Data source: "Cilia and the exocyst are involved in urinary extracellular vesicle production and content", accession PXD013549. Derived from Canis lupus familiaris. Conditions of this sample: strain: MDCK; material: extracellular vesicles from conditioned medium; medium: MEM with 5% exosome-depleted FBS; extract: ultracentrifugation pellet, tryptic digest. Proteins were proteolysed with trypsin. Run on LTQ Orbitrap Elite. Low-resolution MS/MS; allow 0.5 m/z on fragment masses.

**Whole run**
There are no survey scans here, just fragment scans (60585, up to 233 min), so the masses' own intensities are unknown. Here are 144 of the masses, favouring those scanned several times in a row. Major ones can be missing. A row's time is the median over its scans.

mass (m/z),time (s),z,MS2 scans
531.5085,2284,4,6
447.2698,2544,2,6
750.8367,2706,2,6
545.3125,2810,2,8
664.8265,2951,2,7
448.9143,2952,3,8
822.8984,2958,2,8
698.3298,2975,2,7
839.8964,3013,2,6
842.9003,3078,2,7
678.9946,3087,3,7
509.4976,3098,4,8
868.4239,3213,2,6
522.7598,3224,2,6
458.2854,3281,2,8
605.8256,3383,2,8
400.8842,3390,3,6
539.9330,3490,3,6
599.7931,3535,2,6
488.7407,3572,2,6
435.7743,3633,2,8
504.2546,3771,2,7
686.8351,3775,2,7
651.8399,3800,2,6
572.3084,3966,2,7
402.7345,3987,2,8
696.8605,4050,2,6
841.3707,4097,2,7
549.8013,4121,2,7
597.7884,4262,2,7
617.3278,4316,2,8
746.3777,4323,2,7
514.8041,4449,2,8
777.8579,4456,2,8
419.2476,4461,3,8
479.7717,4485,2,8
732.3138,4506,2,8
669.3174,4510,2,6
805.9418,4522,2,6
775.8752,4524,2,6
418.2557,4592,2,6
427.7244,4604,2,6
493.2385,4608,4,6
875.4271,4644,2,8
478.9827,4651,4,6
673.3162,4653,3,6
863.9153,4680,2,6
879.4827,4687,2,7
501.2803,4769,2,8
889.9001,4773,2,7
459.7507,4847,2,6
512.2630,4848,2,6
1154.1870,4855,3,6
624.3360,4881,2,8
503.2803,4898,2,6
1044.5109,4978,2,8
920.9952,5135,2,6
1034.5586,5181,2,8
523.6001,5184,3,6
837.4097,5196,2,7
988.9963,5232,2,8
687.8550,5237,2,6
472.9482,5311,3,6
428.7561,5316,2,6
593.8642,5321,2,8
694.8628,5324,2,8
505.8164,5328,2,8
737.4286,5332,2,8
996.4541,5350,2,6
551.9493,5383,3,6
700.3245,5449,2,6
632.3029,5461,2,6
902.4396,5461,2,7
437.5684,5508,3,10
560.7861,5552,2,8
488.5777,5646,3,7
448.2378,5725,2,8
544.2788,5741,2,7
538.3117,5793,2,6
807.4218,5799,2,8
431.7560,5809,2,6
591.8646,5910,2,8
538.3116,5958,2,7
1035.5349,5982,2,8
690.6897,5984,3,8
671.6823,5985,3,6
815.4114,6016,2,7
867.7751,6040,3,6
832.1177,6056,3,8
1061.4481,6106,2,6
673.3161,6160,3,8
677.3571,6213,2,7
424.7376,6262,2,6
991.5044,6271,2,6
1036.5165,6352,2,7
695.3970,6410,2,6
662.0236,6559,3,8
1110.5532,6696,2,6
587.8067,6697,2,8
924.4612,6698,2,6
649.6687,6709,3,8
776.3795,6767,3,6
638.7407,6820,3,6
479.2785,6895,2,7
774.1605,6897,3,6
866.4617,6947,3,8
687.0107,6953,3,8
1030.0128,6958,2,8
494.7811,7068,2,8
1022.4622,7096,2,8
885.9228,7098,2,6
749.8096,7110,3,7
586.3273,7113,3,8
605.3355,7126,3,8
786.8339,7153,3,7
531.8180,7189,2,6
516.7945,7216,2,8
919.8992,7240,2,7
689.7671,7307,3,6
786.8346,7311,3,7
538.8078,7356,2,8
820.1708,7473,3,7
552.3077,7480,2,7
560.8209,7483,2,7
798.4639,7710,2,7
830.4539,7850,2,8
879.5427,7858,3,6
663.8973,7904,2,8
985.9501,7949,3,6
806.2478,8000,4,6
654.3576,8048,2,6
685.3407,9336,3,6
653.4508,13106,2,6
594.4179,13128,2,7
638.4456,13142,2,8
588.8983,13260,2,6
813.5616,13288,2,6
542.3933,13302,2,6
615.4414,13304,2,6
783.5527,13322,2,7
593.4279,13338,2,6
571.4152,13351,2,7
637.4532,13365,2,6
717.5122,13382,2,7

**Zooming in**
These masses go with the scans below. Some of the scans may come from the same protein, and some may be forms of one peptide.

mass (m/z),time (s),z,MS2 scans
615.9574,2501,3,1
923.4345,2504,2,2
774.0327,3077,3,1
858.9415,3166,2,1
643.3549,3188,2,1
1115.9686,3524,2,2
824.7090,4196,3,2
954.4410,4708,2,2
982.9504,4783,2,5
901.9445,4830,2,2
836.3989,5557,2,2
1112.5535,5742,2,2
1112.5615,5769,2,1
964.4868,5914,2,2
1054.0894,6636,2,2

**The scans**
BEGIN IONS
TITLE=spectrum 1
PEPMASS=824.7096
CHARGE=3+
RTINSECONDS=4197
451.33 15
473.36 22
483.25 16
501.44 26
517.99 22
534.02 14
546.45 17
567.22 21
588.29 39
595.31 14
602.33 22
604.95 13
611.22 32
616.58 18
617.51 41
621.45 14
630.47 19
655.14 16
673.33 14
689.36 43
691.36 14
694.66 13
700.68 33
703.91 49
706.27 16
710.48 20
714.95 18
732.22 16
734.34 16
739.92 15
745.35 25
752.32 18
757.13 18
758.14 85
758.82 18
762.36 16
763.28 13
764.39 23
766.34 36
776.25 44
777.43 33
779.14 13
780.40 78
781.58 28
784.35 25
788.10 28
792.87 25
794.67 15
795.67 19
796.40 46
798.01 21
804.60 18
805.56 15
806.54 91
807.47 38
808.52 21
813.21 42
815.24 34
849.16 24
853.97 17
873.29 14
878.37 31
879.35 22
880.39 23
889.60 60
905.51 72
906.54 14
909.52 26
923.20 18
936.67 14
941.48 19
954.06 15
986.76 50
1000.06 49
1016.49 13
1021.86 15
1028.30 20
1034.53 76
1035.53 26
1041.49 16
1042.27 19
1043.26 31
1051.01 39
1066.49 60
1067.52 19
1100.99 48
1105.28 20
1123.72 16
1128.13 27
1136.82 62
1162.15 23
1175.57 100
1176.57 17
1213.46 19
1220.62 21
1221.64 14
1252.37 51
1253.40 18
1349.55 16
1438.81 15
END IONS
Top hit: AEATGHQAGAGDGEWEEC(+57.02)DIKLK
Estimated probability: 0.99
From: AHNAK nucleoprotein (AHNAK, A0A8C0MJ24)
Ions assigned:
- 501.44: y4
- 534.02: b12++
- 567.22: b6
- 700.68: y19+++
- 703.91: y11++
- 758.14: y21+++
- 766.34: b8
- 776.25: b22+++ or y6
- 784.35: b16++
- 853.97: y15++
- 889.60: y16++
- 905.51: y7
- 906.54: y7 M+1
- 986.76: b19++
- 1016.49: y8-H2O
- 1034.53: y8
- 1035.53: y8 M+1
- 1043.26: b20++
- 1066.49: b12
- 1067.52: b12 M+1
- 1100.99: y20++
- 1136.82: y21++
- 1220.62: y9
- 1221.64: y9 M+1
- 1349.55: y10

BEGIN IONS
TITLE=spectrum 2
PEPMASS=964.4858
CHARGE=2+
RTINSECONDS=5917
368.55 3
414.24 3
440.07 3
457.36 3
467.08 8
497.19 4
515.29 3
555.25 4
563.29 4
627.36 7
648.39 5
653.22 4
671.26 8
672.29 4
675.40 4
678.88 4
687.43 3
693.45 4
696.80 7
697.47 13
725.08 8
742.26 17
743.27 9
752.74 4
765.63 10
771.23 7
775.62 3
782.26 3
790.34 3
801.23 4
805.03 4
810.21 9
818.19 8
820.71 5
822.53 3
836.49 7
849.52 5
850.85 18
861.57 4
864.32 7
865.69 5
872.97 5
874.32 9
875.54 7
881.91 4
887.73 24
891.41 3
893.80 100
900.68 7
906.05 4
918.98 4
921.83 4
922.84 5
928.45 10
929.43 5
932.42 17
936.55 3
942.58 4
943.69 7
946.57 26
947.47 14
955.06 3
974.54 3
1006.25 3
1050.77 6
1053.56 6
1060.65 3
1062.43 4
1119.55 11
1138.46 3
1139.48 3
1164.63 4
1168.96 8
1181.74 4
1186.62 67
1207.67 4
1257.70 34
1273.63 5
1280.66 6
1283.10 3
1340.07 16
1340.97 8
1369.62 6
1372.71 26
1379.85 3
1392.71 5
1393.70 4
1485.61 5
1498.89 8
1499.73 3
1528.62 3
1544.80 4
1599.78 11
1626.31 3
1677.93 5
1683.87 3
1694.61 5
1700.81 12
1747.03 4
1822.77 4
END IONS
Top hit: VQTNLDAPDVNIEGLDSK
Estimated probability: 0.99
From: AHNAK nucleoprotein (AHNAK, A0A8C0MJ24)
Ions assigned:
- 648.39: y6
- 653.22: b6-H2O
- 671.26: b6
- 672.29: b6 M+1
- 742.26: b7
- 743.27: b7 M+1
- 822.53: b8-NH3
- 850.85: y16++
- 936.55: b9-H2O
- 974.54: y9
- 1053.56: b10
- 1186.62: y11
- 1257.70: y12
- 1280.66: b12
- 1372.71: y13
- 1392.71: b13-NH3
- 1393.70: b13-NH3 M+1
- 1485.61: y14
- 1599.78: y15
- 1677.93: b16-NH3
- 1683.87: y16-NH3
- 1700.81: y16

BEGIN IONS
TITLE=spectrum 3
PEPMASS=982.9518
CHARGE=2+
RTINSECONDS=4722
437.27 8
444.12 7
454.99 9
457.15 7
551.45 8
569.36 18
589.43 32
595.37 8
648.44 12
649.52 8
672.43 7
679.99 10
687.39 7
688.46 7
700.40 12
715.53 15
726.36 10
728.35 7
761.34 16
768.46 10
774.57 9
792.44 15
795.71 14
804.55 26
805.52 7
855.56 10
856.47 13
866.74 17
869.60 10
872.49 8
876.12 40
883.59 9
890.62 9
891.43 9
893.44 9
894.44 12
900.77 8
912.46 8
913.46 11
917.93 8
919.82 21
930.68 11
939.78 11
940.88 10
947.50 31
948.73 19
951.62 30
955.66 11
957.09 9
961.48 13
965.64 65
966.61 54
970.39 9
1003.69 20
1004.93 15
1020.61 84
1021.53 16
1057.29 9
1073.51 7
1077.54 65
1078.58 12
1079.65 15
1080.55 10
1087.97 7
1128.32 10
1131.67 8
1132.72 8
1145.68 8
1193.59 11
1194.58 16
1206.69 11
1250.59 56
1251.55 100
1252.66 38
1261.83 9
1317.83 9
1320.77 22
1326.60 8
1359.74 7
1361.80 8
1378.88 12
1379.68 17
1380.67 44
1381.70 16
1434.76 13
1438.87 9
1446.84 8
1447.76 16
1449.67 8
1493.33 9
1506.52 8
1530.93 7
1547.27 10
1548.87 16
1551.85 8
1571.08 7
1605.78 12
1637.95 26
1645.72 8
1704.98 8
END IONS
Top hit: unknown

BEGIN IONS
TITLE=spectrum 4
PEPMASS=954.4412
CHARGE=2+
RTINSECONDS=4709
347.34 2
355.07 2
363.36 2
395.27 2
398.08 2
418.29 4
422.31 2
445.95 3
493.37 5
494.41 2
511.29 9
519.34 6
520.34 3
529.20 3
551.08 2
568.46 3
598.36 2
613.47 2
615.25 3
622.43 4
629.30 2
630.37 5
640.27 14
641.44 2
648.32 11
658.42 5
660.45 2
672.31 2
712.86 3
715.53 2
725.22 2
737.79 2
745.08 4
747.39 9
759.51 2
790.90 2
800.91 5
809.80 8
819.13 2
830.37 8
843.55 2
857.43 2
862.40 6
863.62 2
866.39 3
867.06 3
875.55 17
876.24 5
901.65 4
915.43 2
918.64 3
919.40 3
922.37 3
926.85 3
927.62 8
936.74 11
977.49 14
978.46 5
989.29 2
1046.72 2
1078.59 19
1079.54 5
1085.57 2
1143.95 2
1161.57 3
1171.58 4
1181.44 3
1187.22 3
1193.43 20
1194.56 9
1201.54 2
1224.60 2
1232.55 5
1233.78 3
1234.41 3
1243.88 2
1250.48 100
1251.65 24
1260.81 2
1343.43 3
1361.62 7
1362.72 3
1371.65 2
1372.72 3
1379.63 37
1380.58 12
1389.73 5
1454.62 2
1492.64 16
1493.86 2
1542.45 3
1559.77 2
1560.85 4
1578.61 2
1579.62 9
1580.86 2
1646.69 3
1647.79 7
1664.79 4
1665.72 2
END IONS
Top hit: ASLGSLEGDTDDVETSSPK
Estimated probability: 0.99
From: AHNAK nucleoprotein (AHNAK, A0A8C0MJ24)
Ions assigned:
- 418.29: y4
- 511.29: b6-H2O
- 519.34: y5
- 520.34: y5 M+1
- 529.20: b6
- 640.27: b7-H2O
- 641.44: b7-H2O M+1
- 648.32: y6
- 658.42: b7
- 747.39: y7
- 830.37: b9
- 862.40: y8
- 875.55: y17++
- 977.49: y9
- 978.46: y9 M+1
- 1078.59: y10
- 1079.54: y10 M+1
- 1161.57: b12
- 1193.43: y11
- 1194.56: y11 M+1
- 1250.48: y12
- 1251.65: y12 M+1
- 1371.65: b14-H2O
- 1379.63: y13
- 1380.58: y13 M+1
- 1389.73: b14
- 1492.64: y14
- 1579.62: y15
- 1646.69: b17-H2O
- 1664.79: b17
- 1665.72: b17 M+1

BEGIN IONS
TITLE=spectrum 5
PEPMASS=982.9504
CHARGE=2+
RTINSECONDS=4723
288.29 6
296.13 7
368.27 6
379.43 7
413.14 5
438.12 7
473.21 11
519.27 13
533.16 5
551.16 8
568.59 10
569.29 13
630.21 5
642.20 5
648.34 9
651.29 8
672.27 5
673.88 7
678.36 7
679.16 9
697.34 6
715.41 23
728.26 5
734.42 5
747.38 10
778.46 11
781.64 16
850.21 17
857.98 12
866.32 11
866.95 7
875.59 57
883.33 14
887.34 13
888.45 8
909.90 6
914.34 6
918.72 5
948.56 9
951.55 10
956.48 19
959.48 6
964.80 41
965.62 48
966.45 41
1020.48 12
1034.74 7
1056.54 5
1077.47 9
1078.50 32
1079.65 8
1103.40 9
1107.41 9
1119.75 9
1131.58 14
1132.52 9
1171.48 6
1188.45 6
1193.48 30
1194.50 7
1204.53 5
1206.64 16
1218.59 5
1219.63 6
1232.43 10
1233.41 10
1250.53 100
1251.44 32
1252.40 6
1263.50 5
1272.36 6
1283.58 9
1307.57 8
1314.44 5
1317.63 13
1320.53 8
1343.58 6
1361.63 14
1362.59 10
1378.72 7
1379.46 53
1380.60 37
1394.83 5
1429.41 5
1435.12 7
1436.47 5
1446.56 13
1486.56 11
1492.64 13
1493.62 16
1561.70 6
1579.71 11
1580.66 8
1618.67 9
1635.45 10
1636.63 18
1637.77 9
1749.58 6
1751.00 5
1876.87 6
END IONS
Compared with scan 4, the neutral mass is about 57.02 Da heavier. The peaks in common include that scan's y7, y10, y11, y12, y13, y14, y15 and y17++. Moved by the same mass: that scan's b7 to 715.41, b9 to 887.34, b12 to 1218.59, b14 to 1446.56.
Top hit: (+57.02)-ASLGSLEGDTDDVETSSPK
Estimated probability: 0.75
From: AHNAK nucleoprotein (AHNAK, A0A8C0MJ24), if the peptide is right
Ions assigned:
- 368.27: b4-H2O
- 473.21: b5
- 519.27: y5
- 569.29: b6-NH3
- 630.21: y6-H2O
- 648.34: y6
- 697.34: b7-H2O
- 715.41: b7
- 747.38: y7
- 875.59: y17++
- 887.34: b9
- 888.45: b9 M+1
- 959.48: y9-H2O
- 1078.50: y10
- 1079.65: y10 M+1
- 1103.40: b11
- 1193.48: y11
- 1194.50: y11 M+1
- 1218.59: b12
- 1232.43: y12-H2O
- 1233.41: y12-H2O M+1
- 1250.53: y12
- 1251.44: y12 M+1
- 1317.63: b13
- 1361.63: y13-H2O
- 1362.59: y13-H2O M+1
- 1379.46: y13
- 1380.60: y13 M+1
- 1446.56: b14
- 1492.64: y14
- 1561.70: y15-H2O
- 1579.71: y15
- 1580.66: y15 M+1
- 1618.67: y16-H2O
- 1636.63: y16
- 1637.77: y16 M+1

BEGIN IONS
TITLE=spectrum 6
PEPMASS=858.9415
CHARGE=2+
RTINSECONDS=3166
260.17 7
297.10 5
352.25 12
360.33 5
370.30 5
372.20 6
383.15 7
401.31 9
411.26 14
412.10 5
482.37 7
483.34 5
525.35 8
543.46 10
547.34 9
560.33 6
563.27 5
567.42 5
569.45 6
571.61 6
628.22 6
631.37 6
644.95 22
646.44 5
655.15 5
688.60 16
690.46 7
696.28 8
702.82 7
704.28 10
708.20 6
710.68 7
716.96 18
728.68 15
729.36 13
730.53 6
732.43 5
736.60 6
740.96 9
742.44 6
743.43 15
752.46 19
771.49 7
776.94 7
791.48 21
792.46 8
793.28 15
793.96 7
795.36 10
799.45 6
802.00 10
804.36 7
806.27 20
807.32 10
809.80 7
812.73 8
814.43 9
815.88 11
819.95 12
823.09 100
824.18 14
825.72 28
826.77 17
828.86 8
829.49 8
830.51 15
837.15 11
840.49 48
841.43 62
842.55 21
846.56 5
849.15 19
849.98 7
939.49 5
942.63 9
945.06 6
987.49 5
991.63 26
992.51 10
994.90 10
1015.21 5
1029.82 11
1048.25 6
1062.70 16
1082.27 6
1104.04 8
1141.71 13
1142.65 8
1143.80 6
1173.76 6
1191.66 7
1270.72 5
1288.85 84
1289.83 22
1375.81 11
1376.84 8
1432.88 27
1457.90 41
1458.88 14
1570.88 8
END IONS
Top hit: GGVAGSPEASISGSKGDLK
Estimated probability: 0.99
From: AHNAK nucleoprotein (AHNAK, A0A8C0MJ24)
Ions assigned:
- 260.17: y2
- 401.31: a6
- 411.26: b6-H2O
- 412.10: b6-H2O M+1
- 543.46: y5-NH3
- 560.33: y5
- 644.95: y13++
- 688.60: y14++
- 716.96: y15++
- 752.46: y16++
- 791.48: y8
- 792.46: y8 M+1
- 802.00: y17++
- 830.51: y18++
- 991.63: y10
- 992.51: y10 M+1
- 1062.70: y11
- 1173.76: y12-H2O
- 1191.66: y12
- 1270.72: y13-H2O
- 1288.85: y13
- 1289.83: y13 M+1
- 1375.81: y14
- 1376.84: y14 M+1
- 1432.88: y15
- 1457.90: b17
- 1458.88: b17 M+1
- 1570.88: b18

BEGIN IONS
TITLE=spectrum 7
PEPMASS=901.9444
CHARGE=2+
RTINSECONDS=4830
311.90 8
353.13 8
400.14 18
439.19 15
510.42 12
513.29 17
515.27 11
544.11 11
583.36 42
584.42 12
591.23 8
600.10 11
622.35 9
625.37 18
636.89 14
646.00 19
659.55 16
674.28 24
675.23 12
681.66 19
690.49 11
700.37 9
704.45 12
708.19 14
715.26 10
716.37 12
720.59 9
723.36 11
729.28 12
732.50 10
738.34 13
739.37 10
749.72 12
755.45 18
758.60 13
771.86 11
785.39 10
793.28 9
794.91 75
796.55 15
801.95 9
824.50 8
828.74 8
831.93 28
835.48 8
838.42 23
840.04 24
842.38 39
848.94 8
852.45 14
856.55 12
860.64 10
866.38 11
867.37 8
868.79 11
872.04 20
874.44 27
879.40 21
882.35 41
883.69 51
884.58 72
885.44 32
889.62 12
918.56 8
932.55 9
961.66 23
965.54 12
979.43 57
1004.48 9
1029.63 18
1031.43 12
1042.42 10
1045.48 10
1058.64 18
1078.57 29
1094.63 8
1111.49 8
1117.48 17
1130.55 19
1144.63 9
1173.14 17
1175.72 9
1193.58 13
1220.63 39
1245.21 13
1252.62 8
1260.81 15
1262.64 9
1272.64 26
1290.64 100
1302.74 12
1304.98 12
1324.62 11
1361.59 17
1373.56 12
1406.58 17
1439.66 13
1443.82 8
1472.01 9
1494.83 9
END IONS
Top hit: VDINAPDVHGSDWHLK
Estimated probability: 0.99
From: AHNAK nucleoprotein (AHNAK, A0A8C0MJ24)
Ions assigned:
- 513.29: b5
- 583.36: y4
- 584.42: y4 M+1
- 646.00: y11++
- 708.19: b7-NH3
- 785.39: y6
- 794.91: y14++
- 824.50: b8
- 842.38: y7
- 852.45: y15++
- 979.43: y8
- 1078.57: y9
- 1193.58: y10
- 1220.63: b12
- 1272.64: y11-H2O
- 1290.64: y11
- 1361.59: y12
- 1406.58: b13

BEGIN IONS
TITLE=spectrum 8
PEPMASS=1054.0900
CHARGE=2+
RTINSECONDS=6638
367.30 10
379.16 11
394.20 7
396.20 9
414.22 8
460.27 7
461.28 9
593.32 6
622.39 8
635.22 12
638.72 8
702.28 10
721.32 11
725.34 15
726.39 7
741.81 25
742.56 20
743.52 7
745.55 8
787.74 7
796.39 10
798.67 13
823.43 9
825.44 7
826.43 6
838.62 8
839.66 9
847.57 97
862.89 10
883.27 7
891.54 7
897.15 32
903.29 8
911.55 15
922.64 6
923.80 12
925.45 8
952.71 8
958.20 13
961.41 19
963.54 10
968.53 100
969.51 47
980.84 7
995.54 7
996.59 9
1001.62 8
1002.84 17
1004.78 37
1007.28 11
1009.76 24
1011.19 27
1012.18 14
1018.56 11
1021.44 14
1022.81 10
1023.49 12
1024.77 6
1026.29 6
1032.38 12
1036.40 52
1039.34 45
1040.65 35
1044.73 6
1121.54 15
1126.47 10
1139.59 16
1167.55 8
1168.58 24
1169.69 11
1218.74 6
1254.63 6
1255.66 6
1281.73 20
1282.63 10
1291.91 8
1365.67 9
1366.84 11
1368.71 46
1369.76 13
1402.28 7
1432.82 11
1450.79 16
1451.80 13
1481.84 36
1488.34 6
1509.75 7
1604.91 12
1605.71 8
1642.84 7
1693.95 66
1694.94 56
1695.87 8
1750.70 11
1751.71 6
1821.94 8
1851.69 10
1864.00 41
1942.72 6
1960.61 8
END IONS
Top hit: VSVGAPDLSLEAPEGSIKLPK
Estimated probability: 0.99
From: AHNAK nucleoprotein (AHNAK, A0A8C0MJ24)
Ions assigned:
- 396.20: b5-H2O
- 414.22: b5
- 721.32: b8-H2O
- 742.56: y7
- 743.52: y7 M+1
- 826.43: b9
- 838.62: y16-H2O++
- 847.57: y16++
- 883.27: y17++
- 911.55: y18++ or a10
- 968.53: y9
- 969.51: y9 M+1
- 995.54: y20-H2O++
- 1004.78: y20++
- 1121.54: b12-H2O
- 1139.59: b12
- 1168.58: y11
- 1169.69: y11 M+1
- 1218.74: b13-H2O
- 1281.73: y12
- 1282.63: y12 M+1
- 1365.67: b14
- 1368.71: y13
- 1369.76: y13 M+1
- 1481.84: y14
- 1509.75: b16
- 1604.91: b17-H2O
- 1605.71: b17-H2O M+1
- 1693.95: y16
- 1694.94: y16 M+1
- 1821.94: y18
- 1864.00: b19

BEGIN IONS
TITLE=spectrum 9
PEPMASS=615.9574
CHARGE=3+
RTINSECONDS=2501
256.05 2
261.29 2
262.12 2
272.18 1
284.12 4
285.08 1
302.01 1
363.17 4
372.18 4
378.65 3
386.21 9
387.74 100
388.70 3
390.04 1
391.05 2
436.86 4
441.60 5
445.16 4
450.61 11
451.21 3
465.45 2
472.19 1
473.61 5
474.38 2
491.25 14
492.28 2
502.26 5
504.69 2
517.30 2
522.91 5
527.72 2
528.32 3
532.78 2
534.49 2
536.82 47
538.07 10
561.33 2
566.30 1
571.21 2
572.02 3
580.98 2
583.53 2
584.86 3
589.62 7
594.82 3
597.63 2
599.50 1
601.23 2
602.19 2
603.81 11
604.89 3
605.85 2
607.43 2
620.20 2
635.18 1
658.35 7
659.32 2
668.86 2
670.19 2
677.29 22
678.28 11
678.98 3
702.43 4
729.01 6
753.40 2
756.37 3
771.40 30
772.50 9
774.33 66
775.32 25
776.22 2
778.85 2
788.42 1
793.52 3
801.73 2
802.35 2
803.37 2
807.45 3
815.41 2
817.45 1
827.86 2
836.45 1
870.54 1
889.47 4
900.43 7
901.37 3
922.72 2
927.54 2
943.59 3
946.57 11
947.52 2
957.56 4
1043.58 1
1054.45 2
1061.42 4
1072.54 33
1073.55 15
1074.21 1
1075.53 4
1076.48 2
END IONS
Top hit: LRSEDGIEGDPGETQSR
Estimated probability: 0.99
From: AHNAK nucleoprotein (AHNAK, A0A8C0MJ24)
Ions assigned:
- 372.18: y3-H2O
- 386.21: b7++
- 387.74: y7++
- 445.16: y8++
- 450.61: b8++
- 491.25: y4
- 492.28: y4 M+1
- 536.82: b10++
- 594.82: y11++
- 601.23: b5
- 658.35: b6
- 659.32: b6 M+1
- 677.29: y6
- 729.01: b14++
- 756.37: y7-H2O
- 771.40: b7
- 772.50: b7 M+1
- 774.33: y7
- 775.32: y7 M+1
- 889.47: y8
- 900.43: b8
- 901.37: b8 M+1
- 946.57: y9
- 947.52: y9 M+1
- 957.56: b9
- 1072.54: b10
- 1073.55: b10 M+1
- 1075.53: y10
- 1076.48: y10 M+1

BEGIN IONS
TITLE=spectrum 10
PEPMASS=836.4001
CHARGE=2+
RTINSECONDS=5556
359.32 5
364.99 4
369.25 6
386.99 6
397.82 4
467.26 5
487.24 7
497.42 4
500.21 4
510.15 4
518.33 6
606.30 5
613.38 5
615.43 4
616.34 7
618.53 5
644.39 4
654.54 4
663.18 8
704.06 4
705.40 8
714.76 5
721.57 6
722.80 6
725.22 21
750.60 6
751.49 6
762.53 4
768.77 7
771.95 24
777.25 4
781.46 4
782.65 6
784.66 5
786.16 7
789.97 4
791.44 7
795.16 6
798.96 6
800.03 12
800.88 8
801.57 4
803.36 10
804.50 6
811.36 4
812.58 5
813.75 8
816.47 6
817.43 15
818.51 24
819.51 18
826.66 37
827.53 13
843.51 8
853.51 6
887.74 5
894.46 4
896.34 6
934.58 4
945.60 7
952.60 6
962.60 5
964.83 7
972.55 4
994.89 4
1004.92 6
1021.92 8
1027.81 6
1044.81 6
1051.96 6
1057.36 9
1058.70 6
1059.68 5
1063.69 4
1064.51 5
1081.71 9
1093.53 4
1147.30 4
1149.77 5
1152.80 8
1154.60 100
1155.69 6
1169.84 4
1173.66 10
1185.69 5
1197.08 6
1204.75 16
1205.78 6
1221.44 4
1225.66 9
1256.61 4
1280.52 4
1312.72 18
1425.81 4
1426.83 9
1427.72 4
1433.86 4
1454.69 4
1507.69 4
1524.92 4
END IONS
Top hit: MDISAPDVNIEGPDAK
Estimated probability: 0.99
From: AHNAK nucleoprotein (AHNAK, A0A8C0MJ24)
Ions assigned:
- 487.24: y5
- 500.21: b5-H2O
- 518.33: b5
- 615.43: b6
- 616.34: y6
- 811.36: b8-H2O
- 843.51: y8
- 1154.60: y11
- 1155.69: y11 M+1
- 1185.69: b11
- 1225.66: y12
- 1312.72: y13
- 1425.81: y14
- 1454.69: b14
- 1507.69: b15-H2O

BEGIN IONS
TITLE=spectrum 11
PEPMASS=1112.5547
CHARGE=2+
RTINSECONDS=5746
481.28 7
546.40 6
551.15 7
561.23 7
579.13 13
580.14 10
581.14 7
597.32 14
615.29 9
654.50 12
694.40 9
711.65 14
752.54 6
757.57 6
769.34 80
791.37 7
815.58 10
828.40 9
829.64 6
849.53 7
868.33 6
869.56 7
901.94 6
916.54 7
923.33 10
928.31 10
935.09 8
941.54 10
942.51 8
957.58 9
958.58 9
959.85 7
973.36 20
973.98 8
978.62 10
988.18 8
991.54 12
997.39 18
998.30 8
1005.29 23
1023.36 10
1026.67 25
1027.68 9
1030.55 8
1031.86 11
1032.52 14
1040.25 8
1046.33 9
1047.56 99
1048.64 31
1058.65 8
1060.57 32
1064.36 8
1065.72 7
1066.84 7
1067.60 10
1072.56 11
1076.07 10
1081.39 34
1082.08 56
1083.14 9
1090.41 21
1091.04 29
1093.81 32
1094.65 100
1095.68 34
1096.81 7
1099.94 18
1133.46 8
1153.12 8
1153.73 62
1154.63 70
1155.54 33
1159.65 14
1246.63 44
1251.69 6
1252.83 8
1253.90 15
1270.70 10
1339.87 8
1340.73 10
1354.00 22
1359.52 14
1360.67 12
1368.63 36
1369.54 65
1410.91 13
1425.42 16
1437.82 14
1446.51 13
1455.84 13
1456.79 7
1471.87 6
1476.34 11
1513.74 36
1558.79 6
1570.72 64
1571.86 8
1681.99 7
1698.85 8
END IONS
Top hit: GGQIGLQGPGLSVSGFPGHSESR
Estimated probability: 0.90
From: AHNAK nucleoprotein (AHNAK, A0A8C0MJ24)
Ions assigned:
- 597.32: y5-H2O
- 615.29: y5
- 694.40: b8-NH3
- 757.57: y15++
- 769.34: y7
- 791.37: b9-NH3
- 916.54: y8
- 935.09: y19++
- 973.36: y9
- 978.62: b11
- 991.54: y20++
- 1047.56: b12-H2O
- 1048.64: b12-H2O M+1
- 1060.57: y10
- 1065.72: b12
- 1159.65: y11
- 1246.63: y12
- 1251.69: b14
- 1359.52: y13
- 1360.67: y13 M+1
- 1437.82: b16-H2O
- 1455.84: b16
- 1456.79: b16 M+1
- 1513.74: y15
- 1570.72: y16
- 1571.86: y16 M+1
- 1698.85: y17

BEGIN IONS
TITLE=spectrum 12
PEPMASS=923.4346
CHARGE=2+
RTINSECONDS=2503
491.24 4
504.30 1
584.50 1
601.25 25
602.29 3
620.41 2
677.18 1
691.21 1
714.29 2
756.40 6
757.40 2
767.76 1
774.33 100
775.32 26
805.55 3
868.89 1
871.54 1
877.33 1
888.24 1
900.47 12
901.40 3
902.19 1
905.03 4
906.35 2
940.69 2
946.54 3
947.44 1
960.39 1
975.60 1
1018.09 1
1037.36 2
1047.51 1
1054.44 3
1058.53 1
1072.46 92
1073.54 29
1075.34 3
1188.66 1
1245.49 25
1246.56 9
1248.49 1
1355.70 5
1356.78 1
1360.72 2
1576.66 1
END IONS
Same neutral mass as scan 9, in a different charge state and at about the same time. Recurring here: scan 9's b5, b8, b10, y4, y7, y9 and y10.
Top hit: LRSEDGIEGDPGETQSR
Estimated probability: 0.99
From: AHNAK nucleoprotein (AHNAK, A0A8C0MJ24)
Ions assigned:
- 491.24: y4
- 601.25: b5
- 756.40: y7-H2O
- 774.33: y7
- 775.32: y7 M+1
- 900.47: b8
- 901.40: b8 M+1
- 946.54: y9
- 947.44: y9 M+1
- 1054.44: b10-H2O
- 1072.46: b10
- 1073.54: b10 M+1
- 1075.34: y10
- 1245.49: y12
- 1246.56: y12 M+1
- 1355.70: b13
- 1356.78: b13 M+1
- 1360.72: y13

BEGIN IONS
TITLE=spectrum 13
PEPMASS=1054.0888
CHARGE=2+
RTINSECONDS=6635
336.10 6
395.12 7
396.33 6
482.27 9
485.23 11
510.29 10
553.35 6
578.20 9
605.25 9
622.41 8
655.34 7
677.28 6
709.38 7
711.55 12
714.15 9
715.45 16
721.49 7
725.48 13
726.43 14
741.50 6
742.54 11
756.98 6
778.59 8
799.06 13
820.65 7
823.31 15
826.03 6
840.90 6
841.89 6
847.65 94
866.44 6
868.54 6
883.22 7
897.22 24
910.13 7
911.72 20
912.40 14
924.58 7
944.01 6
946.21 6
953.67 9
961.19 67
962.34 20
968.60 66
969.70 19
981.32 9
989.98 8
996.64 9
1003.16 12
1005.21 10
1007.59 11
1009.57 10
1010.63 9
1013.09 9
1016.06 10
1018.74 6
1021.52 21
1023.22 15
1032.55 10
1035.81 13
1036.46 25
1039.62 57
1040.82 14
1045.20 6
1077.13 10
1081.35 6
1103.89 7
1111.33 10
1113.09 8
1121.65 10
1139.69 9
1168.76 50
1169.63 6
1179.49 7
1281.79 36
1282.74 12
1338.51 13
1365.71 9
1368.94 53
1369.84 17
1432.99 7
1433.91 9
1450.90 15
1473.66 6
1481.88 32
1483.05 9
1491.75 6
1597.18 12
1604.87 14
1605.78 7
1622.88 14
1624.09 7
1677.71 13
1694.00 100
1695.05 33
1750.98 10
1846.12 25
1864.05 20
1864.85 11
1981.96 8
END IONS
Same precursor as scan 8 and at about the same time. Shared peaks include scan 8's y9, y11, y12, y13, y14, y16, y16++ and y17++.
Top hit: VSVGAPDLSLEAPEGSIKLPK
Estimated probability: 0.99
From: AHNAK nucleoprotein (AHNAK, A0A8C0MJ24)
Ions assigned:
- 721.49: b8-H2O
- 725.48: y7-NH3
- 741.50: y14++
- 742.54: y7
- 799.06: y15++
- 847.65: y16++
- 883.22: y17++
- 911.72: y18++
- 961.19: y19++
- 968.60: y9
- 969.70: y9 M+1
- 981.32: b20++
- 1039.62: y10
- 1040.82: y10 M+1
- 1045.20: precursor-H2O++
- 1121.65: b12-H2O
- 1139.69: b12
- 1168.76: y11
- 1169.63: y11 M+1
- 1281.79: y12
- 1282.74: y12 M+1
- 1365.71: b14
- 1368.94: y13
- 1369.84: y13 M+1
- 1481.88: y14
- 1483.05: y14 M+1
- 1491.75: b16-H2O
- 1604.87: b17-H2O
- 1605.78: b17-H2O M+1
- 1622.88: b17
- 1694.00: y16
- 1695.05: y16 M+1
- 1750.98: b18
- 1846.12: b19-H2O
- 1864.05: b19
- 1864.85: b19 M+1

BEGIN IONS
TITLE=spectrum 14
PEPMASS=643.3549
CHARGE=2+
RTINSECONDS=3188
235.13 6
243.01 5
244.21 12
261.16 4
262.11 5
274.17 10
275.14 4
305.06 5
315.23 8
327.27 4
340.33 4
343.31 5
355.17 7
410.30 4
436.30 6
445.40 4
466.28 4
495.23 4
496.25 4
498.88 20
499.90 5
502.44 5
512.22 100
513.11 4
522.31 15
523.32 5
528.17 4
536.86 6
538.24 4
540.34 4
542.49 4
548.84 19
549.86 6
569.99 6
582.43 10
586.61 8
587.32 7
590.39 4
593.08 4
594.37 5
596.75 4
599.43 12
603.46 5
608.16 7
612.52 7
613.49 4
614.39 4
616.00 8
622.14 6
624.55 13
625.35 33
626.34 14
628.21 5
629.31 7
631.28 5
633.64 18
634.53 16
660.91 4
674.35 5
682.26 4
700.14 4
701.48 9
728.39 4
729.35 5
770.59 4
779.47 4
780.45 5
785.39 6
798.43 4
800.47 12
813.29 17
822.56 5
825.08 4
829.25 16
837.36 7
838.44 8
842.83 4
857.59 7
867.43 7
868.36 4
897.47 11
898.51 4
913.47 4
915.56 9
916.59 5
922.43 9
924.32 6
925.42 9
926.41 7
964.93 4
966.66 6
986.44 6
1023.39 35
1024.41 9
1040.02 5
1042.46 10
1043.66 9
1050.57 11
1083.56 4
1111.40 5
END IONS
Top hit: LEGADVSLKEPK
Estimated probability: 0.99
From: AHNAK nucleoprotein (AHNAK, A0A8C0MJ24)
Ions assigned:
- 244.21: y2
- 343.31: a4
- 614.39: y5
- 701.48: y6
- 785.39: b8
- 800.47: y7
- 897.47: y8-H2O
- 913.47: b9
- 915.56: y8
- 916.59: y8 M+1
- 1042.46: b10
- 1043.66: y10

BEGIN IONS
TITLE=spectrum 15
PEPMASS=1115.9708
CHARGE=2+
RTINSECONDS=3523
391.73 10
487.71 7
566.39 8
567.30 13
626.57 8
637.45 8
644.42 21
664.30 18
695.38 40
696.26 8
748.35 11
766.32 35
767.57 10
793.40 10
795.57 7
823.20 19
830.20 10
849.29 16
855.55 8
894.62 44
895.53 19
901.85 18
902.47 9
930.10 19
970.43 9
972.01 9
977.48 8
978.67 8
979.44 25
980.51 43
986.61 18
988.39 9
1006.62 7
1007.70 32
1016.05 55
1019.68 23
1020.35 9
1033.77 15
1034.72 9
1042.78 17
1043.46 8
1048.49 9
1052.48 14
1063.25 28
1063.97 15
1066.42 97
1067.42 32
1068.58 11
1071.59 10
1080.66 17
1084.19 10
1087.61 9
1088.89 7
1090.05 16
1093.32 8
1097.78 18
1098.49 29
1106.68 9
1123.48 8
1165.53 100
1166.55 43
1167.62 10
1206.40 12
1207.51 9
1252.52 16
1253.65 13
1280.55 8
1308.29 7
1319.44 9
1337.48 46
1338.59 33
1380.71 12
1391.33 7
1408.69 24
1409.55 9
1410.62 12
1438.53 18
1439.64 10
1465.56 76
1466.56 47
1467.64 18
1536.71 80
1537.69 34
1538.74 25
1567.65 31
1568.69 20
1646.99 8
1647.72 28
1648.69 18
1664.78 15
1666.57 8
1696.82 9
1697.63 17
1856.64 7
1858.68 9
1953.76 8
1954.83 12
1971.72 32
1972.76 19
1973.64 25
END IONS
Relative to scan 1, this peptide measures about 241.18 Da lighter. Shared peaks include scan 1's b6, b8 and b12. Shifted by that mass, divided by the ion's charge: scan 1's y7 to 664.30 (y5 here), y8 to 793.40 (y6 here), y9 to 979.44 (y7 here), y20++ to 980.51 (y18++ here), y21++ to 1016.05 (y19++ here).
Top hit: AEATGHQAGAGDGEWEEC(+57.02)DIK
Estimated probability: 0.99
From: AHNAK nucleoprotein (AHNAK, A0A8C0MJ24)
Ions assigned:
- 567.30: b6
- 664.30: y5
- 695.38: b7
- 696.26: b7 M+1
- 748.35: b8-H2O
- 766.32: b8
- 793.40: y6
- 795.57: a9
- 894.62: b10
- 895.53: b10 M+1
- 930.10: y17++
- 979.44: y7
- 980.51: y18++
- 1016.05: y19++
- 1048.49: b12-H2O
- 1066.42: b12
- 1067.42: b12 M+1
- 1080.66: y20++
- 1123.48: b13
- 1165.53: y9
- 1166.55: y9 M+1
- 1252.52: b14
- 1253.65: b14 M+1
- 1280.55: y10
- 1337.48: y11
- 1338.59: y11 M+1
- 1408.69: y12
- 1409.55: y12 M+1
- 1410.62: a15
- 1438.53: b15
- 1439.64: b15 M+1
- 1465.56: y13
- 1466.56: y13 M+1
- 1536.71: y14
- 1537.69: y14 M+1
- 1567.65: b16
- 1568.69: b16 M+1
- 1647.72: y15-NH3
- 1648.69: y15-NH3 M+1
- 1664.78: y15
- 1696.82: b17
- 1856.64: b18
- 1858.68: y17
- 1953.76: b19-H2O
- 1971.72: b19
- 1972.76: b19 M+1

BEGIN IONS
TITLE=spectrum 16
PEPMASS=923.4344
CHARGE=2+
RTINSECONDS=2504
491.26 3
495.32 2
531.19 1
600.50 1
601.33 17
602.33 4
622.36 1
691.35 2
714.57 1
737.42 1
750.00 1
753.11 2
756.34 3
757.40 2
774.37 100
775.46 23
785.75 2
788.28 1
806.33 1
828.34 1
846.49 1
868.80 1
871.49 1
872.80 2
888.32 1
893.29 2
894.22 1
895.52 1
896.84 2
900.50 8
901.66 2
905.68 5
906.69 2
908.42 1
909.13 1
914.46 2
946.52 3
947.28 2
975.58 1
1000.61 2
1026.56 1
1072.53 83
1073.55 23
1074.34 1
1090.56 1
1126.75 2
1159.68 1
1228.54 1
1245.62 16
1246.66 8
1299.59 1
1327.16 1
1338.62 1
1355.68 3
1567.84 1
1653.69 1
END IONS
The same precursor as scan 12 and at about the same time. Recurring here: that scan's b5, b8, b10, b13, y4, y7, y9 and y12.
Top hit: LRSEDGIEGDPGETQSR
Estimated probability: 0.90
From: AHNAK nucleoprotein (AHNAK, A0A8C0MJ24)
Ions assigned:
- 491.26: y4
- 601.33: b5
- 756.34: y7-H2O
- 774.37: y7
- 775.46: y7 M+1
- 900.50: b8
- 901.66: b8 M+1
- 946.52: y9
- 1072.53: b10
- 1073.55: b10 M+1
- 1245.62: y12
- 1246.66: y12 M+1
- 1355.68: b13

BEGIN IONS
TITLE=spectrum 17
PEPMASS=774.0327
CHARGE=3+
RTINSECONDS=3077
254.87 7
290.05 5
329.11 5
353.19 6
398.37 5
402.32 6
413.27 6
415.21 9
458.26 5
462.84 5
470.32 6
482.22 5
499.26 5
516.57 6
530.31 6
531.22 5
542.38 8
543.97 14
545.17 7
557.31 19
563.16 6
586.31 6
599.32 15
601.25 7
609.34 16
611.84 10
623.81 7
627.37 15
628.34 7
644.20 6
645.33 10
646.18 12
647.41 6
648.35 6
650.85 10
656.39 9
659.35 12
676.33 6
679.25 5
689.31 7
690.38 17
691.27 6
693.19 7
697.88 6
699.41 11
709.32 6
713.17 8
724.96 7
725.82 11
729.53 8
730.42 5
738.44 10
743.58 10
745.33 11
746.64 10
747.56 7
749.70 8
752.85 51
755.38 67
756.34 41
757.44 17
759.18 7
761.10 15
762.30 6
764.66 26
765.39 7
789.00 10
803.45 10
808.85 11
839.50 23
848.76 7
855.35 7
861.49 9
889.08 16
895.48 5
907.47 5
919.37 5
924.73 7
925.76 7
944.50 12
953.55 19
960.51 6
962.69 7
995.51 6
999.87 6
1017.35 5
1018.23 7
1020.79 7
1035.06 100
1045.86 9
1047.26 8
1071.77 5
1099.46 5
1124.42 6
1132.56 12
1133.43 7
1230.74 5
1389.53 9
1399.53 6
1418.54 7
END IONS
Top hit: (+57.02)-GHYEVTGSDEEAGKLQGSGVSR
Estimated probability: 0.40
Other contenders: GH(+57.02)YEVTGSDEEAGKLQGSGVSR - 0.30
From: AHNAK nucleoprotein (AHNAK, A0A8C0MJ24), if the peptide is right
Ions assigned (first sequence):
- 415.21: b3
- 530.31: y11++
- 659.35: y13++
- 690.38: y7
- 691.27: y7 M+1
- 789.00: y16++
- 803.45: y8
- 839.50: y17++
- 889.08: y18++
- 944.50: y19-H2O++
- 953.55: y19++
- 1035.06: y20++
- 1132.56: b10
- 1133.43: b10 M+1
- 1389.53: b13

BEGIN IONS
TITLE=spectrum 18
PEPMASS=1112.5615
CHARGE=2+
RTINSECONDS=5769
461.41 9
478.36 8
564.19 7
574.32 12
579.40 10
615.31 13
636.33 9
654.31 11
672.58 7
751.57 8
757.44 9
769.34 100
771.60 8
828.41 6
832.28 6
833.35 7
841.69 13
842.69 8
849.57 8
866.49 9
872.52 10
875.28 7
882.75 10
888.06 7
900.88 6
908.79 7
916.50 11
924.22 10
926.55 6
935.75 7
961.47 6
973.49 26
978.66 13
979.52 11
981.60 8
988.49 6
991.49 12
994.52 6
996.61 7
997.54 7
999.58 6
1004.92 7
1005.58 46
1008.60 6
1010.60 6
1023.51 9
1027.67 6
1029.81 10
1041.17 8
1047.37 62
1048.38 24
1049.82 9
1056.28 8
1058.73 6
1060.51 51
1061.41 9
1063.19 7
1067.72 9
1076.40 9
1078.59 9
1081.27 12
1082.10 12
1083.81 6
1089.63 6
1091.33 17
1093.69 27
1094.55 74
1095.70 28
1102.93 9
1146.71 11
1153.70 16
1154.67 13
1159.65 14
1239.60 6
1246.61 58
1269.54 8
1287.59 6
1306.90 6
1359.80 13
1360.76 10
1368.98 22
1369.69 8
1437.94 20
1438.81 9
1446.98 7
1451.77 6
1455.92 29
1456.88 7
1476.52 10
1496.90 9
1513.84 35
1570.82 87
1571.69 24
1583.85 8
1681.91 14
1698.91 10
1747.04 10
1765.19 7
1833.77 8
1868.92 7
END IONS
The same precursor as scan 11 and at about the same time. Recurring here: that scan's y11, y12, y13, y15, y15++, y16, y17 and y20++.
Top hit: GGQIGLQGPGLSVSGFPGHSESR
Estimated probability: 0.99
From: AHNAK nucleoprotein (AHNAK, A0A8C0MJ24)
Ions assigned:
- 478.36: y4
- 615.31: y5
- 636.33: b7-H2O
- 654.31: b7 or y6-H2O
- 757.44: y15++
- 769.34: y7
- 916.50: y8
- 961.47: b11-NH3
- 973.49: y9
- 978.66: b11
- 991.49: y20++
- 1060.51: y10
- 1061.41: y10 M+1
- 1146.71: b13-H2O
- 1159.65: y11
- 1246.61: y12
- 1359.80: y13
- 1360.76: y13 M+1
- 1455.92: b16
- 1456.88: b16 M+1
- 1513.84: y15
- 1570.82: y16
- 1571.69: y16 M+1
- 1681.91: y17-NH3
- 1698.91: y17
- 1747.04: b19
- 1868.92: y19

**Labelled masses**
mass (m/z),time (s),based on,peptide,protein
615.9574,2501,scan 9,LRSEDGIEGDPGETQSR,AHNAK
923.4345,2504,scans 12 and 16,LRSEDGIEGDPGETQSR,AHNAK
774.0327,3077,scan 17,(+57.02)-GHYEVTGSDEEAGKLQGSGVSR (only a guess),"AHNAK, if the peptide is right"
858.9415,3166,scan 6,GGVAGSPEASISGSKGDLK,AHNAK
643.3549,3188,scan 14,LEGADVSLKEPK,AHNAK
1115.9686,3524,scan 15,AEATGHQAGAGDGEWEEC(+57.02)DIK,AHNAK
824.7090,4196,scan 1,AEATGHQAGAGDGEWEEC(+57.02)DIKLK,AHNAK
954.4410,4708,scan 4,ASLGSLEGDTDDVETSSPK,AHNAK
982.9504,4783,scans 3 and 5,(+57.02)-ASLGSLEGDTDDVETSSPK (uncertain),"AHNAK, if the peptide is right"
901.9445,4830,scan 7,VDINAPDVHGSDWHLK,AHNAK
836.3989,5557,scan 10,MDISAPDVNIEGPDAK,AHNAK
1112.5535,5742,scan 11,GGQIGLQGPGLSVSGFPGHSESR,AHNAK
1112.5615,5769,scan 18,GGQIGLQGPGLSVSGFPGHSESR,AHNAK
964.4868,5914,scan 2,VQTNLDAPDVNIEGLDSK,AHNAK
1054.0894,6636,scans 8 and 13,VSVGAPDLSLEAPEGSIKLPK,AHNAK

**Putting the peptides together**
- Scans 1, 2, 4, 6, 7, 8, 9, 10, 11, 12, 13, 14, 15, 16 and 18: 11 peptides of AHNAK nucleoprotein (AHNAK, A0A8C0MJ24). These scans cover residues 134-150, 2744-2759, 5059-5074, 5409-5426, 5519-5530, 5631-5651, 5879-5901, 5936-5958, 5976-5994 and 5998-6016 of its 6134 residues. Scans 5 and 17 may belong here too.